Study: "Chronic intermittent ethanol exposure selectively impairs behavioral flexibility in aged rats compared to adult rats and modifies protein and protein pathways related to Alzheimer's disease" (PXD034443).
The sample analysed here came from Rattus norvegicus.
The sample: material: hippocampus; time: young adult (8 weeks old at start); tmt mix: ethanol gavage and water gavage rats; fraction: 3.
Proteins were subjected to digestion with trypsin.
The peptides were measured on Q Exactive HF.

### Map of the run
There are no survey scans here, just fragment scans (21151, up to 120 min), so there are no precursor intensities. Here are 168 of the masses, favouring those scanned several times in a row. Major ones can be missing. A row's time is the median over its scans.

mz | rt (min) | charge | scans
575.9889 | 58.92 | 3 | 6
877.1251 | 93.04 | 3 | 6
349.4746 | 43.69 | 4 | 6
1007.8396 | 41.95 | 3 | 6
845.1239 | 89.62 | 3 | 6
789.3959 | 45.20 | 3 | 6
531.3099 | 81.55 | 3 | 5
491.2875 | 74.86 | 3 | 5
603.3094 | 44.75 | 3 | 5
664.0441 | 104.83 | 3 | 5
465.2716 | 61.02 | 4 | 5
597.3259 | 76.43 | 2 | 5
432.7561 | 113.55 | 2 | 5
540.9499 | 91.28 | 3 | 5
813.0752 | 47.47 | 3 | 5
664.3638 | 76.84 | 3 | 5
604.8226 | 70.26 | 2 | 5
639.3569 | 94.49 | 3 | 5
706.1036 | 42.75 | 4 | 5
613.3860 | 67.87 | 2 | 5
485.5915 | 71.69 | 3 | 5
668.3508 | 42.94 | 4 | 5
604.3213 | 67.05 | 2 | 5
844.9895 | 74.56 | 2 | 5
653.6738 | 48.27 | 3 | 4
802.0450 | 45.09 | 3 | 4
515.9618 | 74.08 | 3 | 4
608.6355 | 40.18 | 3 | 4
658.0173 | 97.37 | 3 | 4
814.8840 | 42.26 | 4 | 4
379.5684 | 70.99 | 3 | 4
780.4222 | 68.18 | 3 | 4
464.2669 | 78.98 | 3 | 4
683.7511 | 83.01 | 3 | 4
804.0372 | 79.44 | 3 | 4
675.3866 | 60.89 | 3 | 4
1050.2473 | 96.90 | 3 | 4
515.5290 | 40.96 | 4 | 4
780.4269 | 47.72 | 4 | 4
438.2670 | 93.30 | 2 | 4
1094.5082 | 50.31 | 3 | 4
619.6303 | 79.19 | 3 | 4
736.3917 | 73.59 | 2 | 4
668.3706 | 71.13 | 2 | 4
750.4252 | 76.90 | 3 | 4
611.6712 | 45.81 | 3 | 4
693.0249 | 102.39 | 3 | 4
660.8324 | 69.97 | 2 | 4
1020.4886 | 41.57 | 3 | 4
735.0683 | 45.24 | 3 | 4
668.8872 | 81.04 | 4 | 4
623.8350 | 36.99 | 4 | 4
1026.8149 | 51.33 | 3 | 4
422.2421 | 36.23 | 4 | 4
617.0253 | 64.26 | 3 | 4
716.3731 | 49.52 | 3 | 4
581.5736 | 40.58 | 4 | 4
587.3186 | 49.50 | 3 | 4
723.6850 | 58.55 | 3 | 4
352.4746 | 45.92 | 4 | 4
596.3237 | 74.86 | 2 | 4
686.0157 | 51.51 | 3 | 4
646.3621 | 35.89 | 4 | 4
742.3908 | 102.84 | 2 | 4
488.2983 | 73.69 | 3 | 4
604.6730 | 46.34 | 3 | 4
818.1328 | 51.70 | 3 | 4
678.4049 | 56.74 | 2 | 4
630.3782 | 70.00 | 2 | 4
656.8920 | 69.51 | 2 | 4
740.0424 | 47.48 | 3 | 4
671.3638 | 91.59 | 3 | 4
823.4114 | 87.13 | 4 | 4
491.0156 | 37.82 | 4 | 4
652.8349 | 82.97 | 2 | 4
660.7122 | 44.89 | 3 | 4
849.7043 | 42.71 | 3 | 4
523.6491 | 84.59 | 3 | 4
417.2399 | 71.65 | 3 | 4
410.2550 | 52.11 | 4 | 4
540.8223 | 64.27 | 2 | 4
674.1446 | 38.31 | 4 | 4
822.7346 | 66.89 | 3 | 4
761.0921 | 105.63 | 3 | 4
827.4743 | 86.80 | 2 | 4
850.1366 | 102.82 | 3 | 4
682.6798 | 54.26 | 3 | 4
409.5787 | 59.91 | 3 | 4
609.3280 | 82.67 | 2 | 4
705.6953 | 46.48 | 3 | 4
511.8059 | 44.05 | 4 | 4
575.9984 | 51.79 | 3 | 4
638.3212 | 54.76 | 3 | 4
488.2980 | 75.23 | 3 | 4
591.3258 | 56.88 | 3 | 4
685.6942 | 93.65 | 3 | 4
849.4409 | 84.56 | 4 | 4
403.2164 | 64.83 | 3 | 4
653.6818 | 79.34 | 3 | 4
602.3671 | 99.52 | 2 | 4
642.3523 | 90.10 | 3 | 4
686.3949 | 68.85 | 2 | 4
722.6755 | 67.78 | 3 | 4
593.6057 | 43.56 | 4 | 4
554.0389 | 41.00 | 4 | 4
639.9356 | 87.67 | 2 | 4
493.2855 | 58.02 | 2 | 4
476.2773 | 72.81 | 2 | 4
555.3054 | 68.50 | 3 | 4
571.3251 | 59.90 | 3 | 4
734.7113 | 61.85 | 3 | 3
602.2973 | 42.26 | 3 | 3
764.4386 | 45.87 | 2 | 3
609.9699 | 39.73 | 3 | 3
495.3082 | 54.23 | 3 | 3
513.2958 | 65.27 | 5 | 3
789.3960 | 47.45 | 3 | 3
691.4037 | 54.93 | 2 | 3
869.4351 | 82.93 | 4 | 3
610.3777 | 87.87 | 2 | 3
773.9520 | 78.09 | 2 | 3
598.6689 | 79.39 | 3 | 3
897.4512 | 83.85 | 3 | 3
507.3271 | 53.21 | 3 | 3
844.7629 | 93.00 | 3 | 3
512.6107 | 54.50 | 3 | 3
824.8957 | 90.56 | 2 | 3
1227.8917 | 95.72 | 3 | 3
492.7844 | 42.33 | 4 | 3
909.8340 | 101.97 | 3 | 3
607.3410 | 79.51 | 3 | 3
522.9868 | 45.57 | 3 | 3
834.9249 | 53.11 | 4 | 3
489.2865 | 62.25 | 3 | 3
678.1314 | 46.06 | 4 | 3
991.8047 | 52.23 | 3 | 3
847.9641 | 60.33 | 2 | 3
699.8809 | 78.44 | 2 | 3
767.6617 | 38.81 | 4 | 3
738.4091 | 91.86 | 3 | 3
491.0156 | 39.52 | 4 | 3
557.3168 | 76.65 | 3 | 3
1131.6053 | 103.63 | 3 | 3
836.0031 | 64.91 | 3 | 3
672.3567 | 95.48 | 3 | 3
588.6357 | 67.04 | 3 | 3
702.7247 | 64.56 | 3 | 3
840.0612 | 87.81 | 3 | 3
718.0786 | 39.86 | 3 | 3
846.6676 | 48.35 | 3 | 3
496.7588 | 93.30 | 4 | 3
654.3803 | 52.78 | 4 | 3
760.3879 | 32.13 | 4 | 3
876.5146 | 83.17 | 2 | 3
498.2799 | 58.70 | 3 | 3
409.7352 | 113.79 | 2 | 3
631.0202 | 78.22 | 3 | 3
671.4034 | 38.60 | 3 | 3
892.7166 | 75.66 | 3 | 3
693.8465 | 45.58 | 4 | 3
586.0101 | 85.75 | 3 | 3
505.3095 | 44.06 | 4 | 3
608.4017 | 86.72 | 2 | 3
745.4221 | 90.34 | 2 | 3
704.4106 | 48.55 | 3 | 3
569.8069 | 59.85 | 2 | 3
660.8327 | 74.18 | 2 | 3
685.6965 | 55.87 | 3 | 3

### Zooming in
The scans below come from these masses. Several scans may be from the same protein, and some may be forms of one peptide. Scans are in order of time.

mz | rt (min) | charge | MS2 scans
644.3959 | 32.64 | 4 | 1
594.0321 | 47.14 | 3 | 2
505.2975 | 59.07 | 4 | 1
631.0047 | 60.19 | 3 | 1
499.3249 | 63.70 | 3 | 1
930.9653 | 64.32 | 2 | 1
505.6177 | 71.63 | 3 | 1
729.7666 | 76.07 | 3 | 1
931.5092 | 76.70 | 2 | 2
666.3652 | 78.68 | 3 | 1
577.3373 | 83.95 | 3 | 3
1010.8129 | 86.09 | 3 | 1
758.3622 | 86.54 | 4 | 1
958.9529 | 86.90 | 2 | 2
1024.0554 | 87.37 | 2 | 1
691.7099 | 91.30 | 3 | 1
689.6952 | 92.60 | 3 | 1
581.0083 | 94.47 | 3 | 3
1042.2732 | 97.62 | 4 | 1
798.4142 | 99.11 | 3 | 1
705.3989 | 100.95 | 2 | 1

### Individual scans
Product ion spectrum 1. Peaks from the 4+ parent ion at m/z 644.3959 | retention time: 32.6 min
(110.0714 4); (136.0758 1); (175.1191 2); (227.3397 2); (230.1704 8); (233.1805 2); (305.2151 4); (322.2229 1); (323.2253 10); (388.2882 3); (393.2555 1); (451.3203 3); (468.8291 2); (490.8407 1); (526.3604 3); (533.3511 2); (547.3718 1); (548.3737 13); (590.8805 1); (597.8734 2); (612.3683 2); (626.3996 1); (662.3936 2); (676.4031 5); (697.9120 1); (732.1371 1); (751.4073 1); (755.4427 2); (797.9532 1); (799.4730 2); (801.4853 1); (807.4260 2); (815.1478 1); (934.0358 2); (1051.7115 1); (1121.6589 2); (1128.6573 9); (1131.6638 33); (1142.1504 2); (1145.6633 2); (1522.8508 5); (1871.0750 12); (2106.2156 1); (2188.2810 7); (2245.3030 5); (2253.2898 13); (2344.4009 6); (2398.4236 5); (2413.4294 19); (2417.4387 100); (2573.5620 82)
Candidates, best first: {"K[+304.2071]K[+304.2071]AEEEAEAK[+304.2071]PK[+304.2071]": "65%", "[+304.2071]-KK[+304.2071]AEEEAEAK[+304.2071]PK[+304.2071]": "25%"}
The site of the modification is ambiguous.
Identified fragments under the best match:
305.2151	whole tag
451.3203	y1
468.8291	b3++
490.8407	y3++
526.3604	y4++
533.3511	b4++
548.3737	y2
590.8805	y5++
597.8734	b5++
626.3996	y6++
662.3936	b6++
676.4031	b10+++
697.9120	b7++
755.4427	y8++
797.9532	b9++
1051.7115	y4

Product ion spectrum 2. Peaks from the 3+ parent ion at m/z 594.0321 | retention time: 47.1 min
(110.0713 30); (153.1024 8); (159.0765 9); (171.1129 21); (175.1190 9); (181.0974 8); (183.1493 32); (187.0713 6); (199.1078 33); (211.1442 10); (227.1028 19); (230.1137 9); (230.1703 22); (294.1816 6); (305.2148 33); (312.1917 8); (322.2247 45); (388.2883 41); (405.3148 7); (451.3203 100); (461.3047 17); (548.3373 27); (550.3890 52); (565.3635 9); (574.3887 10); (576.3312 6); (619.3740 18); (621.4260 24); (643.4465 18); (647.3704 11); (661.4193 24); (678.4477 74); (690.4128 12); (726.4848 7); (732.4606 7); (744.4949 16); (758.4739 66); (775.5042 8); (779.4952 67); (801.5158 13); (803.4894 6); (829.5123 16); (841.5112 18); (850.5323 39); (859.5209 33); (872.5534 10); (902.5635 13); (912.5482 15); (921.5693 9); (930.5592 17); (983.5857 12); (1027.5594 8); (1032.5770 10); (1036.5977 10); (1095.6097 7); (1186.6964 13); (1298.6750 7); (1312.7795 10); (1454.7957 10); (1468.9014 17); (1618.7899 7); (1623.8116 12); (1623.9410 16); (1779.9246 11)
Candidates, best first: {"TPIK[+304.2071]DAATGAVK[+304.2071]": "99%"}
Identified fragments:
159.0765	int(TG)
171.1129	a2
181.0974	b2-H2O
183.1493	int(PI-CO)
187.0713	int(DA)
199.1078	b2
211.1442	int(PI)
230.1137	int(ATG)
294.1816	b3-H2O
305.2148	whole tag
312.1917	b3
451.3203	y1
548.3373	int(K[+304.2071]D)
550.3890	y2
619.3740	int(K[+304.2071]DA)
621.4260	y3
643.4465	int(PIK[+304.2071])
661.4193	y4-NH3
678.4477	y4
690.4128	int(K[+304.2071]DAA)
726.4848	b4-H2O
732.4606	int(IK[+304.2071]DA)
744.4949	b4
758.4739	int(PIK[+304.2071]D)
779.4952	y5
829.5123	int(PIK[+304.2071]DA)
841.5112	b5-H2O
850.5323	y6
859.5209	b5
902.5635	a6
912.5482	b6-H2O
921.5693	y7
930.5592	b6
983.5857	b7-H2O
1036.5977	y8
1468.9014	y9

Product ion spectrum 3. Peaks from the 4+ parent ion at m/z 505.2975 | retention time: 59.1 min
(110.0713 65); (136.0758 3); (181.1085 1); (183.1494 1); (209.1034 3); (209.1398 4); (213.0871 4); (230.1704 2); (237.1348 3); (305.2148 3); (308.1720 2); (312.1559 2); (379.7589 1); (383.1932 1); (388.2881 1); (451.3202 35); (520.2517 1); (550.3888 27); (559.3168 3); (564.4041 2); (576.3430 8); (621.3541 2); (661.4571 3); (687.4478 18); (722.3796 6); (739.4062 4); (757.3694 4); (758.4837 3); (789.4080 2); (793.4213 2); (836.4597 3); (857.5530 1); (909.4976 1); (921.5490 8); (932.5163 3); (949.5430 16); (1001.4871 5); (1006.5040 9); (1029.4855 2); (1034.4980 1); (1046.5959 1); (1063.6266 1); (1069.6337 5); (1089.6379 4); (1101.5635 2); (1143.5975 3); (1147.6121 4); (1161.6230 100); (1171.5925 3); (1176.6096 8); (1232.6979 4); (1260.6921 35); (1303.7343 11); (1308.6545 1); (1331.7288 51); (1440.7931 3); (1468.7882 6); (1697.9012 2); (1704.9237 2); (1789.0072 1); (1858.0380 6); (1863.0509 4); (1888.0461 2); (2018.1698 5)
Candidates, best first: {"[+304.2071]-RDYPLPDVAHVK[+304.2071]": "99%"}
Identified fragments:
110.0713	immonium H
136.0758	immonium Y
181.1085	int(AH-CO)
209.1034	int(AH)
209.1398	int(HV-CO)
213.0871	int(PD)
237.1348	int(HV)
305.2148	whole tag
308.1720	int(VAH)
312.1559	int(PDV)
383.1932	int(PDVA)
451.3202	y1
520.2517	int(PDVAH)
550.3888	y2
559.3168	b2-NH3
576.3430	b2
687.4478	y3
722.3796	b3-NH3
739.4062	b3
758.4837	y4
836.4597	b4
857.5530	y5
921.5490	a5
932.5163	b5-NH3
949.5430	b5
1046.5959	b6
1069.6337	y7
1161.6230	b7
1232.6979	a8
1260.6921	b8
1303.7343	a9
1331.7288	b9
1440.7931	a10
1468.7882	b10
2018.1698	p

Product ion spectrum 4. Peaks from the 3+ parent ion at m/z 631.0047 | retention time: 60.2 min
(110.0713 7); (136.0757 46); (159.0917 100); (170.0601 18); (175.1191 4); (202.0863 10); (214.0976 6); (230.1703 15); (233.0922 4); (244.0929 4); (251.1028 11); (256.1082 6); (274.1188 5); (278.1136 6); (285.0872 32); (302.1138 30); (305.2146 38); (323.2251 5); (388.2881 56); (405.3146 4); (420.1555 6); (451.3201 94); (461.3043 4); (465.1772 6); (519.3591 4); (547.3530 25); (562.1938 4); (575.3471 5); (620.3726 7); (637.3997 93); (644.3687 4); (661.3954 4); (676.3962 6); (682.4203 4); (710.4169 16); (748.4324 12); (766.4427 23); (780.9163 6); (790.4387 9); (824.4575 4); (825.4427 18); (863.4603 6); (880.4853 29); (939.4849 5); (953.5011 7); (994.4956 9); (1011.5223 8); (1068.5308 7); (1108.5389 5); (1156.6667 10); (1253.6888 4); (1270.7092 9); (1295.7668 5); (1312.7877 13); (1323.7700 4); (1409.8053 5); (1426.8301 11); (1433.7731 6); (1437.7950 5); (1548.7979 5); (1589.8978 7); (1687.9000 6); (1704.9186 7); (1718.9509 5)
Candidates, best first: {"WDYNK[+304.2071]NEWK[+304.2071]": "99%"}
Identified fragments:
136.0757	immonium Y
159.0917	immonium W
244.0929	int(NE)
274.1188	a2
278.1136	int(YN)
302.1138	b2
305.2146	whole tag
451.3201	y1
465.1772	b3
519.3591	int(NK[+304.2071]-CO)
547.3530	int(NK[+304.2071])
562.1938	b4-NH3
620.3726	y2-NH3
637.3997	y2
661.3954	int(NK[+304.2071]N)
676.3962	int(K[+304.2071]NE)
710.4169	int(YNK[+304.2071])
748.4324	y3-H2O
766.4427	y3
790.4387	int(NK[+304.2071]NE)
824.4575	int(YNK[+304.2071]N)
825.4427	int(DYNK[+304.2071])
863.4603	y4-NH3
880.4853	y4
994.4956	b5-NH3
1011.5223	b5
1108.5389	b6-NH3
1295.7668	y5-NH3
1312.7877	y5
1409.8053	y6-NH3
1426.8301	y6
1589.8978	y7
1687.9000	y8-NH3
1704.9186	y8

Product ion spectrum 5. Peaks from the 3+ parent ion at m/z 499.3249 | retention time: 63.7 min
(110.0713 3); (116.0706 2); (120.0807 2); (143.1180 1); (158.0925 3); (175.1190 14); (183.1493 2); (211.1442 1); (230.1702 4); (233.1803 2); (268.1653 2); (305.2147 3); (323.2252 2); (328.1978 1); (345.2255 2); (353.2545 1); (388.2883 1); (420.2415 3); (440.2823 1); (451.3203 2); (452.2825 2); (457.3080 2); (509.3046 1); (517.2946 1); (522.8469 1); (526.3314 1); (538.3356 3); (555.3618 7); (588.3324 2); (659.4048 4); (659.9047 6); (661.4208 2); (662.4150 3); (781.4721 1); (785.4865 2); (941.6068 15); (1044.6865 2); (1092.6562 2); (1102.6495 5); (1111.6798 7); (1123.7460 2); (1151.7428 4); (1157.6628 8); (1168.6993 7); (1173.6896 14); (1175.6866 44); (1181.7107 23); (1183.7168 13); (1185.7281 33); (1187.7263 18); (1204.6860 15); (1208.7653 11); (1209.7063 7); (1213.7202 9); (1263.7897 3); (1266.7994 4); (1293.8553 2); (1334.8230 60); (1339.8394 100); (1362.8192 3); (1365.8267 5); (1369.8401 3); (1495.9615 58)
Candidates, best first: {"[+304.2071]-FGK[+304.2071]PLGIR": "90%"}
Identified fragments:
120.0807	immonium F
158.0925	y1-NH3
175.1190	y1
305.2147	whole tag
328.1978	y3-NH3
345.2255	y3
452.2825	b1
509.3046	b2
522.8469	y7++
538.3356	y5-NH3
555.3618	y5
941.6068	b3
1044.6865	y7
1123.7460	a5
1151.7428	b5
1208.7653	b6
1495.9615	p

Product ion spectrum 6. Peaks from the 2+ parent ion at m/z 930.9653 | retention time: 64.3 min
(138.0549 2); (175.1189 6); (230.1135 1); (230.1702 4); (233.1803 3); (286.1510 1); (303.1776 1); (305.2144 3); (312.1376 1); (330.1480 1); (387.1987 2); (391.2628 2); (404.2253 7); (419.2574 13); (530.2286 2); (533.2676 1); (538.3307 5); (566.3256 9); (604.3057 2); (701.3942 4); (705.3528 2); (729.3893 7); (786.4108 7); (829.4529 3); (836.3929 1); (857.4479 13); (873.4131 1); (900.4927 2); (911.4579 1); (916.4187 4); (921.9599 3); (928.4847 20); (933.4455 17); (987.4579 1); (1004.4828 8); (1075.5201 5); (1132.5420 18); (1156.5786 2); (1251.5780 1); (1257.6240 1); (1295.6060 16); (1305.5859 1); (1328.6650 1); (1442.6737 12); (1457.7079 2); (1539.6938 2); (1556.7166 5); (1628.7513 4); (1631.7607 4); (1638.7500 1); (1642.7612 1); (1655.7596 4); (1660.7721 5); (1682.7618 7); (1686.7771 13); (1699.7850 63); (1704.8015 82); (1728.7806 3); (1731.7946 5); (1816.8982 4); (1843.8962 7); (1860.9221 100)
Candidates, best first: {"[+304.2071]-NFYGAAPMTAETQR": "99%"}
Identified fragments:
175.1189	y1
286.1510	y2-NH3
303.1776	y2
305.2144	whole tag
312.1376	int(PMT-H2O)
330.1480	int(PMT)
387.1987	y3-NH3
391.2628	a1
404.2253	y3
419.2574	b1
530.2286	int(PMTAE)
533.2676	y4
538.3307	a2
566.3256	b2
604.3057	y5
701.3942	a3
705.3528	y6
729.3893	b3
786.4108	b4
829.4529	a5
836.3929	y7
857.4479	b5
900.4927	a6
911.4579	b6-NH3
916.4187	y8-NH3
921.9599	p-H2O++
928.4847	b6
933.4455	y8
987.4579	y9-NH3
1004.4828	y9
1075.5201	y10
1132.5420	y11
1156.5786	b8
1257.6240	b9
1295.6060	y12
1328.6650	b10
1442.6737	y13
1457.7079	b11
1860.9221	p

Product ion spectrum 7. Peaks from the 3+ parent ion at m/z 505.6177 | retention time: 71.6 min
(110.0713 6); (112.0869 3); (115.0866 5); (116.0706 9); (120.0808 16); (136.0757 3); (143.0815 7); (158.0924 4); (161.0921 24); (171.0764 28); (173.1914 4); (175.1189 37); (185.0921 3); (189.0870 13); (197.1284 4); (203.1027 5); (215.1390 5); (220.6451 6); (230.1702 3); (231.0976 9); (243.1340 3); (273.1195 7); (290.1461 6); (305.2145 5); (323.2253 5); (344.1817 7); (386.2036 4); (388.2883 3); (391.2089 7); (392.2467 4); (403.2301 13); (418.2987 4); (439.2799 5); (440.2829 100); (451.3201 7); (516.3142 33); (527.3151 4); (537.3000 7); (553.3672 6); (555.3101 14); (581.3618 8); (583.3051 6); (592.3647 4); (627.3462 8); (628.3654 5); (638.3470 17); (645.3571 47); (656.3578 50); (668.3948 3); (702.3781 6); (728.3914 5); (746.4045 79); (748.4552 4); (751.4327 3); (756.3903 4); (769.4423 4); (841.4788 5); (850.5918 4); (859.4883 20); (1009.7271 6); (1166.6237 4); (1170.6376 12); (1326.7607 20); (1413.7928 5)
Candidates, best first: {"[+304.2071]-TSYLTELIDR": "98%"}
Identified fragments:
112.0869	immonium R-NH3
136.0757	immonium Y
158.0924	y1-NH3
175.1189	y1
197.1284	int(LT-H2O)
203.1027	int(TE-CO)
215.1390	int(LT)
231.0976	int(TE)
243.1340	int(EL)
273.1195	y2-NH3
290.1461	y2
305.2145	whole tag
344.1817	int(LTE)
386.2036	y3-NH3
403.2301	y3
516.3142	y4
627.3462	y5-H2O
628.3654	a3
638.3470	b3-H2O
645.3571	y5
656.3578	b3
728.3914	y6-H2O
746.4045	y6
751.4327	b4-H2O
769.4423	b4
841.4788	y7-H2O
859.4883	y7

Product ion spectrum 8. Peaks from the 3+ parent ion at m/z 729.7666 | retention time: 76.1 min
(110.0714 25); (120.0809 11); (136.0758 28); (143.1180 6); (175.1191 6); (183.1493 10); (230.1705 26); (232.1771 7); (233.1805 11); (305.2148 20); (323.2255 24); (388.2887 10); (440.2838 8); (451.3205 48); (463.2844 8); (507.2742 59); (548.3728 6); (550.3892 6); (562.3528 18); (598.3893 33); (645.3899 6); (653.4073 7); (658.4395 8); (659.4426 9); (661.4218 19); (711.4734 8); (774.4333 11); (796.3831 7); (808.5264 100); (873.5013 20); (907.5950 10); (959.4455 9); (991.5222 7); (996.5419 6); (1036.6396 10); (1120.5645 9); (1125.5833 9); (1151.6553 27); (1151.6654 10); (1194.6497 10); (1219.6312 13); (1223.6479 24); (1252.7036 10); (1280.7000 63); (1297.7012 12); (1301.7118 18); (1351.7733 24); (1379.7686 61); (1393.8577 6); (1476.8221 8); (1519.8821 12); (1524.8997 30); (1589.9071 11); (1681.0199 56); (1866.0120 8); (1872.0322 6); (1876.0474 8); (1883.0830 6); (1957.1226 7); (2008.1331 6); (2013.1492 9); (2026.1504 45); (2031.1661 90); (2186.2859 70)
Candidates, best first: {"[+304.2071]-SDPK[+304.2071]DEVPIFK[+304.2071]": "99%"}
Identified fragments:
120.0809	immonium F
305.2148	whole tag
451.3205	y1
507.2742	b2
598.3893	y2
645.3899	int(DPK[+304.2071])
711.4734	y3
774.4333	int(PK[+304.2071]DE)
808.5264	y4
873.5013	int(PK[+304.2071]DEV)
907.5950	y5
1036.6396	b4
1151.6553	b5
1151.6654	y7
1252.7036	a6
1280.7000	b6
1351.7733	a7
1379.7686	b7
1476.8221	b8
1589.9071	b9
1681.0199	y9

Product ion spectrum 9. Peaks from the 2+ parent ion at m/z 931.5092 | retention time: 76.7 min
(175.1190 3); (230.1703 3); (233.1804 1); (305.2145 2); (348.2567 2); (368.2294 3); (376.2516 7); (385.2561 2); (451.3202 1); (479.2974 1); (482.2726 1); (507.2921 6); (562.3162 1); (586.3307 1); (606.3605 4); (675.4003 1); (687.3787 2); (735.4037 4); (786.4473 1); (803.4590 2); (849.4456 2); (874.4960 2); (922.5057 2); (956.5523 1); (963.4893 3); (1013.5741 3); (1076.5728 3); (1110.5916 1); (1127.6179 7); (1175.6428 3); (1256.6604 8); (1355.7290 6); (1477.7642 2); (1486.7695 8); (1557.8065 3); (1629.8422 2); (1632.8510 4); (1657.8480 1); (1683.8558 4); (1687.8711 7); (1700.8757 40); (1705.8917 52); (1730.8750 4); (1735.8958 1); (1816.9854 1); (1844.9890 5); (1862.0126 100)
Candidates, best first: {"[+304.2071]-AMVENGGLVTSNPLR": "99%"}
Identified fragments:
175.1190	y1
305.2145	whole tag
348.2567	a1
368.2294	y3-NH3
376.2516	b1
385.2561	y3
479.2974	a2
482.2726	y4-NH3
507.2921	b2
586.3307	y5
606.3605	b3
687.3787	y6
735.4037	b4
786.4473	y7
849.4456	b5
922.5057	p-H2O++
956.5523	y9
963.4893	b7
1013.5741	y10
1076.5728	b8
1110.5916	y11-NH3
1127.6179	y11
1175.6428	b9
1256.6604	y12
1355.7290	y13
1477.7642	b12
1486.7695	y14
1862.0126	p

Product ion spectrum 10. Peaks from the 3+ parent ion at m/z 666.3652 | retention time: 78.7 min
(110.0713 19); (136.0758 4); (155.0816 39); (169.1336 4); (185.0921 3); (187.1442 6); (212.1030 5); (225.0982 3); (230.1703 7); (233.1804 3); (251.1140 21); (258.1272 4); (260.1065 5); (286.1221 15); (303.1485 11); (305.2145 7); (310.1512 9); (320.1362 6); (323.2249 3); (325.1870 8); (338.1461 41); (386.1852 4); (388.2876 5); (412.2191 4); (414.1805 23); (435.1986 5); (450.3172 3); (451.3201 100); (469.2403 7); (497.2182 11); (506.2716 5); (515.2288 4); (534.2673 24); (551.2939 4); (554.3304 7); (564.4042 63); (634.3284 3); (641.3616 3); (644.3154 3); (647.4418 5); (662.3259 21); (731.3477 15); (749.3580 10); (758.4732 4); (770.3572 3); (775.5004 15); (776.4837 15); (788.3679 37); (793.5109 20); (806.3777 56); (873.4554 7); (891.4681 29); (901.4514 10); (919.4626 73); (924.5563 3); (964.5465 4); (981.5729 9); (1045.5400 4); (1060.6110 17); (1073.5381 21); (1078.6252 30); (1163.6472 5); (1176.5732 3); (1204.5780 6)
Candidates, best first: {"[+42.0106]-AHSPVQSGLPGMQTLK[+304.2071]": "99%"}
Identified fragments:
110.0713	immonium H
155.0816	int(PG)
185.0921	int(SP)
225.0982	int(HS)
251.1140	b2
260.1065	int(MQ)
286.1221	int(PGM)
305.2145	whole tag
310.1512	a3
320.1362	b3-H2O
325.1870	int(PVQ)
338.1461	b3
412.2191	int(SPVQ)
414.1805	int(PGMQ)
435.1986	b4
451.3201	y1
469.2403	int(PVQSG)
506.2716	a5
515.2288	int(PGMQT)
534.2673	b5
564.4042	y2
634.3284	a6
644.3154	b6-H2O
647.4418	y3-H2O
662.3259	b6
731.3477	b7-H2O
749.3580	b7
775.5004	y4-H2O
776.4837	y4-NH3
788.3679	b8-H2O
793.5109	y4
806.3777	b8
891.4681	a9
901.4514	b9-H2O
919.4626	b9
924.5563	y5
964.5465	y6-NH3
981.5729	y6
1045.5400	a11
1060.6110	y7-H2O
1073.5381	b11
1078.6252	y7
1204.5780	b12

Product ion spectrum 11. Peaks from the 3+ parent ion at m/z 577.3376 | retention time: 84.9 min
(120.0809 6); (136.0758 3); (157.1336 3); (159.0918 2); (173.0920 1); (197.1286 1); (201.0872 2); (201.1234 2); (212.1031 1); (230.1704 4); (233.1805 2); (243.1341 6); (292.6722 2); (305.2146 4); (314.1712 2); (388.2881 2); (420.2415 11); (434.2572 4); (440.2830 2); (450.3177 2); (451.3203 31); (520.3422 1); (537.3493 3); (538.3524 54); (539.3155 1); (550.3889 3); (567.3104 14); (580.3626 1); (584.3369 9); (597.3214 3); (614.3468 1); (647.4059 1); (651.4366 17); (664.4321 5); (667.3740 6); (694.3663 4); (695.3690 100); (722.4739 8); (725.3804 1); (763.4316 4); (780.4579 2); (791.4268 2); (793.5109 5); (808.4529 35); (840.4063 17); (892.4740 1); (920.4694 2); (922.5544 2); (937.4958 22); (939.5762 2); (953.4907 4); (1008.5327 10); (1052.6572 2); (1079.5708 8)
Candidates, best first: {"[+304.2071]-DFQIEAAISK[+304.2071]": "99%"}
Identified fragments:
120.0809	immonium F
173.0920	int(EA-CO)
201.0872	int(EA)
201.1234	int(IS)
243.1341	int(IE)
305.2146	whole tag
314.1712	int(IEA)
420.2415	b1
451.3203	y1
520.3422	y2-H2O
538.3524	y2
539.3155	a2
567.3104	b2
651.4366	y3
667.3740	a3
695.3690	b3
722.4739	y4
780.4579	a4
791.4268	b4-NH3
793.5109	y5
808.4529	b4
920.4694	b5-NH3
922.5544	y6
937.4958	b5
1008.5327	b6
1079.5708	b7

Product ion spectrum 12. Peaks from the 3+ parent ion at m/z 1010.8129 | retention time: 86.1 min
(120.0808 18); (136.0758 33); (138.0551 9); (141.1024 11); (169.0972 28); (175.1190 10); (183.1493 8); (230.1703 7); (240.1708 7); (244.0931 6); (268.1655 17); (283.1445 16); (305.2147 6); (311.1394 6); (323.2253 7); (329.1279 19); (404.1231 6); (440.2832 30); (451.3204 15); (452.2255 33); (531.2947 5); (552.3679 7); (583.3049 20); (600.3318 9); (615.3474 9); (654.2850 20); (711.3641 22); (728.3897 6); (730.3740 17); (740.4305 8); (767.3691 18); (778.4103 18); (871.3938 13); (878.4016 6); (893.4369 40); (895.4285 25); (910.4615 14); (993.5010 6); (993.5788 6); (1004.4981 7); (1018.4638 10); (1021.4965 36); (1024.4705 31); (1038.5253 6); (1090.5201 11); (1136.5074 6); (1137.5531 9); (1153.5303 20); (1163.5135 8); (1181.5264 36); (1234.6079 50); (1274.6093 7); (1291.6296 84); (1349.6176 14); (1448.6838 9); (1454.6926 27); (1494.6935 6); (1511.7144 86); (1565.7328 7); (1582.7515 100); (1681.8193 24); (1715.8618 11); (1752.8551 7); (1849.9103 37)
Candidates, best first: {"[+304.2071]-YFYDQC[+57.0215]PAVAGYGPIEQLSDYNR": "99%"}
Identified fragments:
120.0808	immonium F
136.0758	immonium Y
141.1024	int(PA-CO)
169.0972	int(PA)
175.1190	y1
244.0931	int(DQ)
268.1655	int(PAV)
283.1445	int(FY-CO)
305.2147	whole tag
311.1394	int(FY)
329.1279	int(C[+57.0215]PA)
404.1231	int(DQC[+57.0215])
440.2832	a1
452.2255	y3
615.3474	b2
654.2850	y5
767.3691	y6
778.4103	b3
878.4016	y7-NH3
893.4369	b4
895.4285	y7
993.5010	a5
1021.4965	b5
1024.4705	y8
1137.5531	y9
1153.5303	a6
1163.5135	b6-H2O
1181.5264	b6
1234.6079	y10
1274.6093	y11-NH3
1291.6296	y11
1349.6176	b8
1448.6838	b9
1454.6926	y12
1494.6935	y13-NH3
1511.7144	y13
1565.7328	y14-NH3
1582.7515	y14
1681.8193	y15
1752.8551	y16
1849.9103	y17

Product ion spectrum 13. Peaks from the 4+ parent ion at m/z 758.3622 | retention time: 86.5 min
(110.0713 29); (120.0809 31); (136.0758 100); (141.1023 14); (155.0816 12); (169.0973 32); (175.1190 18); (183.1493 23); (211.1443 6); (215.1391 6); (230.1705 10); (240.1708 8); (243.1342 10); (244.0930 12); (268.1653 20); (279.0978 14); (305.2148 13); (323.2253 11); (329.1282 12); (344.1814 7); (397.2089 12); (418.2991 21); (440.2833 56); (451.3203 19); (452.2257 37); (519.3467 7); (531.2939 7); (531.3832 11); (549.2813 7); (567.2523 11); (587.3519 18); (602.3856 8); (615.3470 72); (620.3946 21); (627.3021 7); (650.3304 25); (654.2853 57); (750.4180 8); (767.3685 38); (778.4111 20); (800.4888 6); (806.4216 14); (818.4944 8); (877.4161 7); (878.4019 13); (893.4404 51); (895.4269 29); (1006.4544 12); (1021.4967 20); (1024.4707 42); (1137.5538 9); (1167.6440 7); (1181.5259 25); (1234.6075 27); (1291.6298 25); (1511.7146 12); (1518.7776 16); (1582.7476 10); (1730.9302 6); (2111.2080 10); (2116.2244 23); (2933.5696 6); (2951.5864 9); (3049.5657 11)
Same neutral mass as scan 12, at another charge and at about the same time. Shared peaks include that scan's y6, y7, y8, y9, y10, y11, y13 and y14.
Candidates, best first: {"[+304.2071]-YFYDQC[+57.0215]PAVAGYGPIEQLSDYNR": "99%"}
Identified fragments:
120.0809	immonium F
136.0758	immonium Y
141.1023	int(PA-CO)
155.0816	int(GP)
169.0973	int(PA)
175.1190	y1
183.1493	int(PI-CO)
211.1443	int(PI)
215.1391	int(IE-CO)
243.1342	int(IE)
244.0930	int(DQ)
268.1653	int(PAV)
279.0978	int(YD)
305.2148	whole tag
329.1282	int(C[+57.0215]PA)
397.2089	int(GPIE)
440.2833	a1
452.2257	y3
567.2523	y4
587.3519	a2
615.3470	b2
654.2853	y5
750.4180	a3
767.3685	y6
778.4111	b3
877.4161	y7-H2O
878.4019	y7-NH3
893.4404	b4
895.4269	y7
1006.4544	y8-H2O
1021.4967	b5
1024.4707	y8
1137.5538	y9
1181.5259	b6
1234.6075	y10
1291.6298	y11
1511.7146	y13
1582.7476	y14

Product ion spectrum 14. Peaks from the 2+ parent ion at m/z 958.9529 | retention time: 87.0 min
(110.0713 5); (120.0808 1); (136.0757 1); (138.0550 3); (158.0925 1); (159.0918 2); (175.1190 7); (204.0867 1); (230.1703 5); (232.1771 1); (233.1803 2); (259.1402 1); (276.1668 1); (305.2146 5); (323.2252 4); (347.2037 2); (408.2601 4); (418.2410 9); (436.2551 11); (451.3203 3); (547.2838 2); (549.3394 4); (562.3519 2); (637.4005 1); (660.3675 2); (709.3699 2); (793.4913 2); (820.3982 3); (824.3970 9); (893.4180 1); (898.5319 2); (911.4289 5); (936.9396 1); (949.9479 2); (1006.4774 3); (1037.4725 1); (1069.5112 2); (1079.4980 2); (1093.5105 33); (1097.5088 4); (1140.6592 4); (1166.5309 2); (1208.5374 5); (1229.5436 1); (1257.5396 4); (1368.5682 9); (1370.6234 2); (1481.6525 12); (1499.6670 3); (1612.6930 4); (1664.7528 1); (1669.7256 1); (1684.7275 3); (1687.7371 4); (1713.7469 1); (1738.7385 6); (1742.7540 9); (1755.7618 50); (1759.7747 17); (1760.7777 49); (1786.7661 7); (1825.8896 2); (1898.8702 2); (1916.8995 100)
Candidates, best first: {"[+304.2071]-MLC[+57.0215]DSWC[+57.0215]IEAATR": "99%"}
Identified fragments:
158.0925	y1-NH3
159.0918	immonium W
175.1190	y1
259.1402	y2-NH3
276.1668	y2
305.2146	whole tag
347.2037	y3
408.2601	a1
418.2410	y4
436.2551	b1
547.2838	y5
549.3394	b2
660.3675	y6
709.3699	b3
820.3982	y7
824.3970	b4
893.4180	b5-H2O
911.4289	b5
949.9479	p-H2O++
1006.4774	y8
1069.5112	a6
1079.4980	b6-H2O
1093.5105	y9
1097.5088	b6
1208.5374	y10
1229.5436	a7
1257.5396	b7
1368.5682	y11
1370.6234	b8
1481.6525	y12
1499.6670	b9
1916.8995	p

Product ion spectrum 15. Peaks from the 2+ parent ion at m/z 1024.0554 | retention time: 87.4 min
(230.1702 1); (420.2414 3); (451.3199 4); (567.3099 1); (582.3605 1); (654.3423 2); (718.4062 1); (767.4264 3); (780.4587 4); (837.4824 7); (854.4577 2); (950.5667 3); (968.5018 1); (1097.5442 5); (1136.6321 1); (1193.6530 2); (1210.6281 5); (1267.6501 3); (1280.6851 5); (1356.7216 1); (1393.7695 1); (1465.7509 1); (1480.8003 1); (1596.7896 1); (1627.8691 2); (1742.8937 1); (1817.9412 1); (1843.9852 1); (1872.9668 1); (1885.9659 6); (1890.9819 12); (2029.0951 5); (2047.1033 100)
Candidates, best first: {"[+304.2071]-DFSISGGELGPTMK[+304.2071]": "99%"}
Identified fragments:
420.2414	b1
451.3199	y1
567.3099	b2
582.3605	y2
654.3423	b3
767.4264	b4
780.4587	y4
837.4824	y5
854.4577	b5
950.5667	y6
968.5018	b7
1097.5442	b8
1136.6321	y8
1193.6530	y9
1210.6281	b9
1267.6501	b10
1280.6851	y10
1393.7695	y11
1465.7509	b12
1480.8003	y12
1596.7896	b13
1627.8691	y13
2047.1033	p

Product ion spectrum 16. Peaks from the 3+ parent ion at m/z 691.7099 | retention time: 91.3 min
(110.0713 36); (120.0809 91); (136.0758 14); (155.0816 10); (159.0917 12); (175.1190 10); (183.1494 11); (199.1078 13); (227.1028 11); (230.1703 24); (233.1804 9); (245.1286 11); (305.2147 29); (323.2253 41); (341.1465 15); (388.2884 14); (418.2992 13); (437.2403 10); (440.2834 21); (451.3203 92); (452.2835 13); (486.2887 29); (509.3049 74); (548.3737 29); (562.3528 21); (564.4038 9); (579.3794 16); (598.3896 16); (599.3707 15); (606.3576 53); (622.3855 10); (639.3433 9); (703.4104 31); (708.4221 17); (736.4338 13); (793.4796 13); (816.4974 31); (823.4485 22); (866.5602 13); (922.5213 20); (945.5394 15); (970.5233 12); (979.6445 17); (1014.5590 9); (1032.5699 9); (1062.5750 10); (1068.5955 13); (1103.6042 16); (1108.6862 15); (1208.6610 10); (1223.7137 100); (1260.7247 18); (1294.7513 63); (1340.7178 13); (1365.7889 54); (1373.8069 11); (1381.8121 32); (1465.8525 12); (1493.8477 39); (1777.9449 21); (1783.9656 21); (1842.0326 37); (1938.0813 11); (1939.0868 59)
Candidates, best first: {"[+304.2071]-FGPPLESAFDEQK[+304.2071]": "99%"}
Identified fragments:
120.0809	immonium F
305.2147	whole tag
437.2403	int(PPLE)
451.3203	y1
452.2835	b1
509.3049	b2
562.3528	y2-NH3
579.3794	y2
606.3576	b3
703.4104	b4
708.4221	y3
816.4974	b5
823.4485	y4
945.5394	b6
970.5233	y5
1014.5590	b7-H2O
1032.5699	b7
1103.6042	b8

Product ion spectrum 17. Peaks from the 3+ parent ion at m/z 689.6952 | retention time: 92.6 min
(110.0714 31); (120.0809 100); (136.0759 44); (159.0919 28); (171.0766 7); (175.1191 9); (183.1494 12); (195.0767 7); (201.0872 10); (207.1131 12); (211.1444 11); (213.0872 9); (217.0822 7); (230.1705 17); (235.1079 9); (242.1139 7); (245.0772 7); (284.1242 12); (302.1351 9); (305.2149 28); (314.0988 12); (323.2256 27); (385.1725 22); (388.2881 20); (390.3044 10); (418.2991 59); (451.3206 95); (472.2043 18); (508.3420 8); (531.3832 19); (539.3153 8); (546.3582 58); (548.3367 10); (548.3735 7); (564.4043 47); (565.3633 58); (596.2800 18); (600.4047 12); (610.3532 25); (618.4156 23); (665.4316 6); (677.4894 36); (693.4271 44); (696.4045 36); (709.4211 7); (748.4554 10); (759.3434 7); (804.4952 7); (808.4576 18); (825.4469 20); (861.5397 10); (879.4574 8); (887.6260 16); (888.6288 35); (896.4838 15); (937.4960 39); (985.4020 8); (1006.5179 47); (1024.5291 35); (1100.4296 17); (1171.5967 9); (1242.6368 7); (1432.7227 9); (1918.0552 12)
Candidates, best first: {"[+304.2071]-IQFN[+0.9840]ESFAEMNK[+304.2071]": "99%"}
Identified fragments:
120.0809	immonium F
201.0872	int(AE)
207.1131	int(SF-CO)
217.0822	int(ES)
235.1079	int(SF)
245.0772	int(N[+0.9840]E)
305.2149	whole tag
390.3044	a1
418.2991	b1
451.3206	y1
546.3582	b2
548.3367	y2-NH3
565.3633	y2
665.4316	a3
693.4271	b3
696.4045	y3
808.4576	b4
825.4469	y4
879.4574	y5-NH3
896.4838	y5
937.4960	b5
1006.5179	b6-H2O
1024.5291	b6
1171.5967	b7
1242.6368	b8

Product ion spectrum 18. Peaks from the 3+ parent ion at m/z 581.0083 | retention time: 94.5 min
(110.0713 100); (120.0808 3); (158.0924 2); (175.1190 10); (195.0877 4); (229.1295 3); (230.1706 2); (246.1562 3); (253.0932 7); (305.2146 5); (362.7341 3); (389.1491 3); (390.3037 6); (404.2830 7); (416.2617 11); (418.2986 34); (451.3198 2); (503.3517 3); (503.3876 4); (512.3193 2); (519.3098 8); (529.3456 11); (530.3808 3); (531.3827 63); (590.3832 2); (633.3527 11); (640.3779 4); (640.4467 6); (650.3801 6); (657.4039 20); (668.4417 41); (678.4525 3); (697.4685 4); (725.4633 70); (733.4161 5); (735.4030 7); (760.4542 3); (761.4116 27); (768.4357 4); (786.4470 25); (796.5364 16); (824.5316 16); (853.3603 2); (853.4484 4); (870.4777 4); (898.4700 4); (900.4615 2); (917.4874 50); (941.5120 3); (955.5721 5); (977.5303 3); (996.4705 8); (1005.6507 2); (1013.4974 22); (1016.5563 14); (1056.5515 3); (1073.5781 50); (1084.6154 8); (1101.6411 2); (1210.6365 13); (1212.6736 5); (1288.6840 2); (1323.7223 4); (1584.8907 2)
Candidates, best first: {"[+304.2071]-LLHGVMEQLGIAR": "99%"}
Identified fragments:
110.0713	immonium H
158.0924	y1-NH3
175.1190	y1
195.0877	int(HG)
229.1295	y2-NH3
246.1562	y2
305.2146	whole tag
389.1491	int(MEQ)
390.3037	a1
416.2617	y4
418.2986	b1
503.3876	a2
512.3193	y5-NH3
529.3456	y5
531.3827	b2
640.3779	y6-NH3
640.4467	a3
657.4039	y6
668.4417	b3
697.4685	a4
725.4633	b4
768.4357	y7-H2O
786.4470	y7
796.5364	a5
824.5316	b5
900.4615	y8-NH3
917.4874	y8
955.5721	b6
1016.5563	y9
1056.5515	y10-NH3
1073.5781	y10
1084.6154	b7
1210.6365	y11
1212.6736	b8
1323.7223	y12

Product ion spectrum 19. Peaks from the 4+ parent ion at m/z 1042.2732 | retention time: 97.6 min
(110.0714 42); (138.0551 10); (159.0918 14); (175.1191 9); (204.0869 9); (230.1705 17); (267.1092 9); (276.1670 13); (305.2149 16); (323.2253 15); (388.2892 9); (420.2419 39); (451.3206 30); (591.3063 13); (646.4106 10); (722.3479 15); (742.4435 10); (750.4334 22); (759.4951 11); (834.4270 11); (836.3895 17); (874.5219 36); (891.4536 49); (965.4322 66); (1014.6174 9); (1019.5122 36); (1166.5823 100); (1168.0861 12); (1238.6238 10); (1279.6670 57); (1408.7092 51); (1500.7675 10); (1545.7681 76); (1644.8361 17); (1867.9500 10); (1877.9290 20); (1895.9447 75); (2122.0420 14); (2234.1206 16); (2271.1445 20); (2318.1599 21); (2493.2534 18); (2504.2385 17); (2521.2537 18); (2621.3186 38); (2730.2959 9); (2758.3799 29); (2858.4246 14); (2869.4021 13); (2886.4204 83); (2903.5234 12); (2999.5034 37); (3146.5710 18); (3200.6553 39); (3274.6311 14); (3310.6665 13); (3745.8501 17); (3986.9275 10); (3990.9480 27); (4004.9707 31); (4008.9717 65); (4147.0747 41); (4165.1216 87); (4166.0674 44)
Candidates, best first: {"[+304.2071]-N[+0.9840]GNMNEPAENSK[+304.2071]PELTWVHEIFQGTLTNETR": "98%"}
Identified fragments:
110.0714	immonium H
159.0918	immonium W
175.1191	y1
267.1092	int(HE)
276.1670	y2
305.2149	whole tag
420.2419	b1
591.3063	b3
722.3479	b4
834.4270	y7
836.3895	b5
891.4536	y8
965.4322	b6
1019.5122	y9
1166.5823	y10
1279.6670	y11
1408.7092	y12
1500.7675	b21++
1545.7681	y13
1644.8361	y14
1867.9500	a12
1877.9290	b12-H2O
1895.9447	b12
2122.0420	b14
2271.1445	y19
2318.1599	b16-H2O
2504.2385	b17-H2O
2621.3186	b18
2758.3799	b19
2869.4021	b20-H2O
4166.0674	p

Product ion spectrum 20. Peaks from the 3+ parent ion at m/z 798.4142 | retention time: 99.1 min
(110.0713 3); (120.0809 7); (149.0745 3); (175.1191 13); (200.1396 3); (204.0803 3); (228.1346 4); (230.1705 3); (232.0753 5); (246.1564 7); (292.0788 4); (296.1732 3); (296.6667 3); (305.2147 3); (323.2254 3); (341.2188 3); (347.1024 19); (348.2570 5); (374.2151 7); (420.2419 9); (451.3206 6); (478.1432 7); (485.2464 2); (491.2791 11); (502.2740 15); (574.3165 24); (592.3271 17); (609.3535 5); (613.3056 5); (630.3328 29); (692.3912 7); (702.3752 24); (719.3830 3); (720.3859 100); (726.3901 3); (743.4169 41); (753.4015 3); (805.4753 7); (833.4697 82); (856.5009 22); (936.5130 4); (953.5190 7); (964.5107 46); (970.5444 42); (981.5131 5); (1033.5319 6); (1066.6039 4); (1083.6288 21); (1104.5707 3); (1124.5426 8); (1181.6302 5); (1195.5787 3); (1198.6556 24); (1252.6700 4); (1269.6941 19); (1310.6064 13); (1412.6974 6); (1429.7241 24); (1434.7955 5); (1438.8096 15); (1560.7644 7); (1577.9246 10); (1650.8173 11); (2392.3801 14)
Candidates, best first: {"[+304.2071]-DATQLMC[+57.0215]ADLNLLQQQAR": "99%"}
Identified fragments:
175.1191	y1
200.1396	int(LN-CO)
204.0803	int(C[+57.0215]A-CO)
228.1346	int(LN)
232.0753	int(C[+57.0215]A)
246.1564	y2
292.0788	int(MC[+57.0215])
305.2147	whole tag
341.2188	int(LNL)
347.1024	int(C[+57.0215]AD)
374.2151	y3
420.2419	b1
478.1432	int(MC[+57.0215]AD)
485.2464	y4-NH3
491.2791	b2
502.2740	y4
574.3165	b3-H2O
592.3271	b3
613.3056	y5-NH3
630.3328	y5
692.3912	a4
702.3752	b4-H2O
720.3859	b4
726.3901	y6-NH3
743.4169	y6
805.4753	a5
833.4697	b5
856.5009	y7
936.5130	a6
953.5190	y8-NH3
964.5107	b6
970.5444	y8
1066.6039	y9-NH3
1083.6288	y9
1124.5426	b7
1181.6302	y10-NH3
1195.5787	b8
1198.6556	y10
1252.6700	y11-NH3
1269.6941	y11
1310.6064	b9
1412.6974	y12-NH3
1429.7241	y12
1560.7644	y13
1650.8173	b12

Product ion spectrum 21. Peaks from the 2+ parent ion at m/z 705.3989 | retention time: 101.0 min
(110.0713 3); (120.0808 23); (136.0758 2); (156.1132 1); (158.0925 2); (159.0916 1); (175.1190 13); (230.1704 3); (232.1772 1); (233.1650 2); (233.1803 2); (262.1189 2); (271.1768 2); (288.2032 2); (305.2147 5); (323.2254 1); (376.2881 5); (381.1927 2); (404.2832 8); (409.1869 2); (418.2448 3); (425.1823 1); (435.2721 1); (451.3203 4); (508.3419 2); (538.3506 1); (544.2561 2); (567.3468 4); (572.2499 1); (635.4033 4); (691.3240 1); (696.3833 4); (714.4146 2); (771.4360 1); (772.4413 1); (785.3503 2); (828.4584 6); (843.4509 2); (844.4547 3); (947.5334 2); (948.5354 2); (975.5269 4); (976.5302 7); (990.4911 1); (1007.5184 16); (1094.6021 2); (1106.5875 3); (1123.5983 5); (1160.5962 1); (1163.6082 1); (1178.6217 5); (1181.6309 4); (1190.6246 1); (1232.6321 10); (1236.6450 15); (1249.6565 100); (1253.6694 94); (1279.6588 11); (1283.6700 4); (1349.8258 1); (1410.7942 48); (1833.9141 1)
Candidates, best first: {"[+304.2071]-VYFGGFFIR": "99%"}
Identified fragments:
120.0808	immonium F
136.0758	immonium Y
158.0925	y1-NH3
175.1190	y1
271.1768	y2-NH3
288.2032	y2
305.2147	whole tag
376.2881	a1
404.2832	b1
418.2448	y3-NH3
435.2721	y3
567.3468	b2
696.3833	y6
714.4146	b3
771.4360	b4
772.4413	b4 M+1
828.4584	b5
843.4509	y7
947.5334	a6
975.5269	b6

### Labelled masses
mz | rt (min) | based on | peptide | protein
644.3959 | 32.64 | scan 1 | K[+304.2071]K[+304.2071]AEEEAEAK[+304.2071]PK[+304.2071] (site uncertain) | Ddx23
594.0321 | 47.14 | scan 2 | TPIK[+304.2071]DAATGAVK[+304.2071] | Acadvl
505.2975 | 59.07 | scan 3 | [+304.2071]-RDYPLPDVAHVK[+304.2071] | Cox4i1
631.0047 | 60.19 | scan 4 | WDYNK[+304.2071]NEWK[+304.2071] | Cox4i1
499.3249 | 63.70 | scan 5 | [+304.2071]-FGK[+304.2071]PLGIR | Ddx23
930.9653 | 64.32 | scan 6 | [+304.2071]-NFYGAAPMTAETQR | Acsbg1
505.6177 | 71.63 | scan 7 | [+304.2071]-TSYLTELIDR | Stk24
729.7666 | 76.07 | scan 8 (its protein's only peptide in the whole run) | [+304.2071]-SDPK[+304.2071]DEVPIFK[+304.2071] | Dzip3 (rests on one peptide)
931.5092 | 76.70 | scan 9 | [+304.2071]-AMVENGGLVTSNPLR | Acadvl
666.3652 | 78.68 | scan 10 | [+42.0106]-AHSPVQSGLPGMQTLK[+304.2071] | Stk24
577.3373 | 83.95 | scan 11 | [+304.2071]-DFQIEAAISK[+304.2071] | Acadvl
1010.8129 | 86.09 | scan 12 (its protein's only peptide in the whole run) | [+304.2071]-YFYDQC[+57.0215]PAVAGYGPIEQLSDYNR | Uqcrc1 (rests on one peptide)
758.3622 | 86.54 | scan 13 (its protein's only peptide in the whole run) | [+304.2071]-YFYDQC[+57.0215]PAVAGYGPIEQLSDYNR | Uqcrc1 (rests on one peptide)
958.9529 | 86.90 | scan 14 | [+304.2071]-MLC[+57.0215]DSWC[+57.0215]IEAATR | Acadvl
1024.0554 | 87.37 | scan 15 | [+304.2071]-DFSISGGELGPTMK[+304.2071] | Acsbg1
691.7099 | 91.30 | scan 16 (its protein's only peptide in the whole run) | [+304.2071]-FGPPLESAFDEQK[+304.2071] | Sgip1 (rests on one peptide)
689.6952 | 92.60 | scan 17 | [+304.2071]-IQFN[+0.9840]ESFAEMNK[+304.2071] | Cox4i1
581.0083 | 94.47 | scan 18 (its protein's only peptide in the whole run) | [+304.2071]-LLHGVMEQLGIAR | Scg5 (rests on one peptide)
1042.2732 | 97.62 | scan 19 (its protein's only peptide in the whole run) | [+304.2071]-N[+0.9840]GNMNEPAENSK[+304.2071]PELTWVHEIFQGTLTNETR | Usp46 (rests on one peptide)
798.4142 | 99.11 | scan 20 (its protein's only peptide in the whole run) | [+304.2071]-DATQLMC[+57.0215]ADLNLLQQQAR | Epg5 (rests on one peptide)
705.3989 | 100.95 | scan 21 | [+304.2071]-VYFGGFFIR | Pank4

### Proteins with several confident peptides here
- Scans 1 and 5: 2 peptides of Probable ATP-dependent RNA helicase DDX23 (Ddx23, A6KC96). These scans cover residues 150-161 and 490-497 of its 819 residues.
- Scans 2, 9, 11 and 14: 4 peptides of Very long-chain specific acyl-CoA dehydrogenase, mitochondrial (Acadvl, P45953). These scans cover residues 265-276, 410-419, 601-613 and 640-654 of its 655 residues.
- Scans 3, 4 and 17: 3 peptides of Cytochrome c oxidase subunit 4 isoform 1, mitochondrial (Cox4i1, P10888). These scans cover residues 42-53, 84-95 and 160-168 of its 169 residues.
- Scans 6 and 15: 2 peptides of Long-chain-fatty-acid--CoA ligase ACSBG1 (Acsbg1, Q924N5). These scans cover residues 445-458 and 685-698 of its 721 residues.
- Scans 7 and 10: 2 peptides of Serine/threonine-protein kinase 24 (Stk24, B0LT89). These scans cover residues 2-17 and 281-290 of its 431 residues.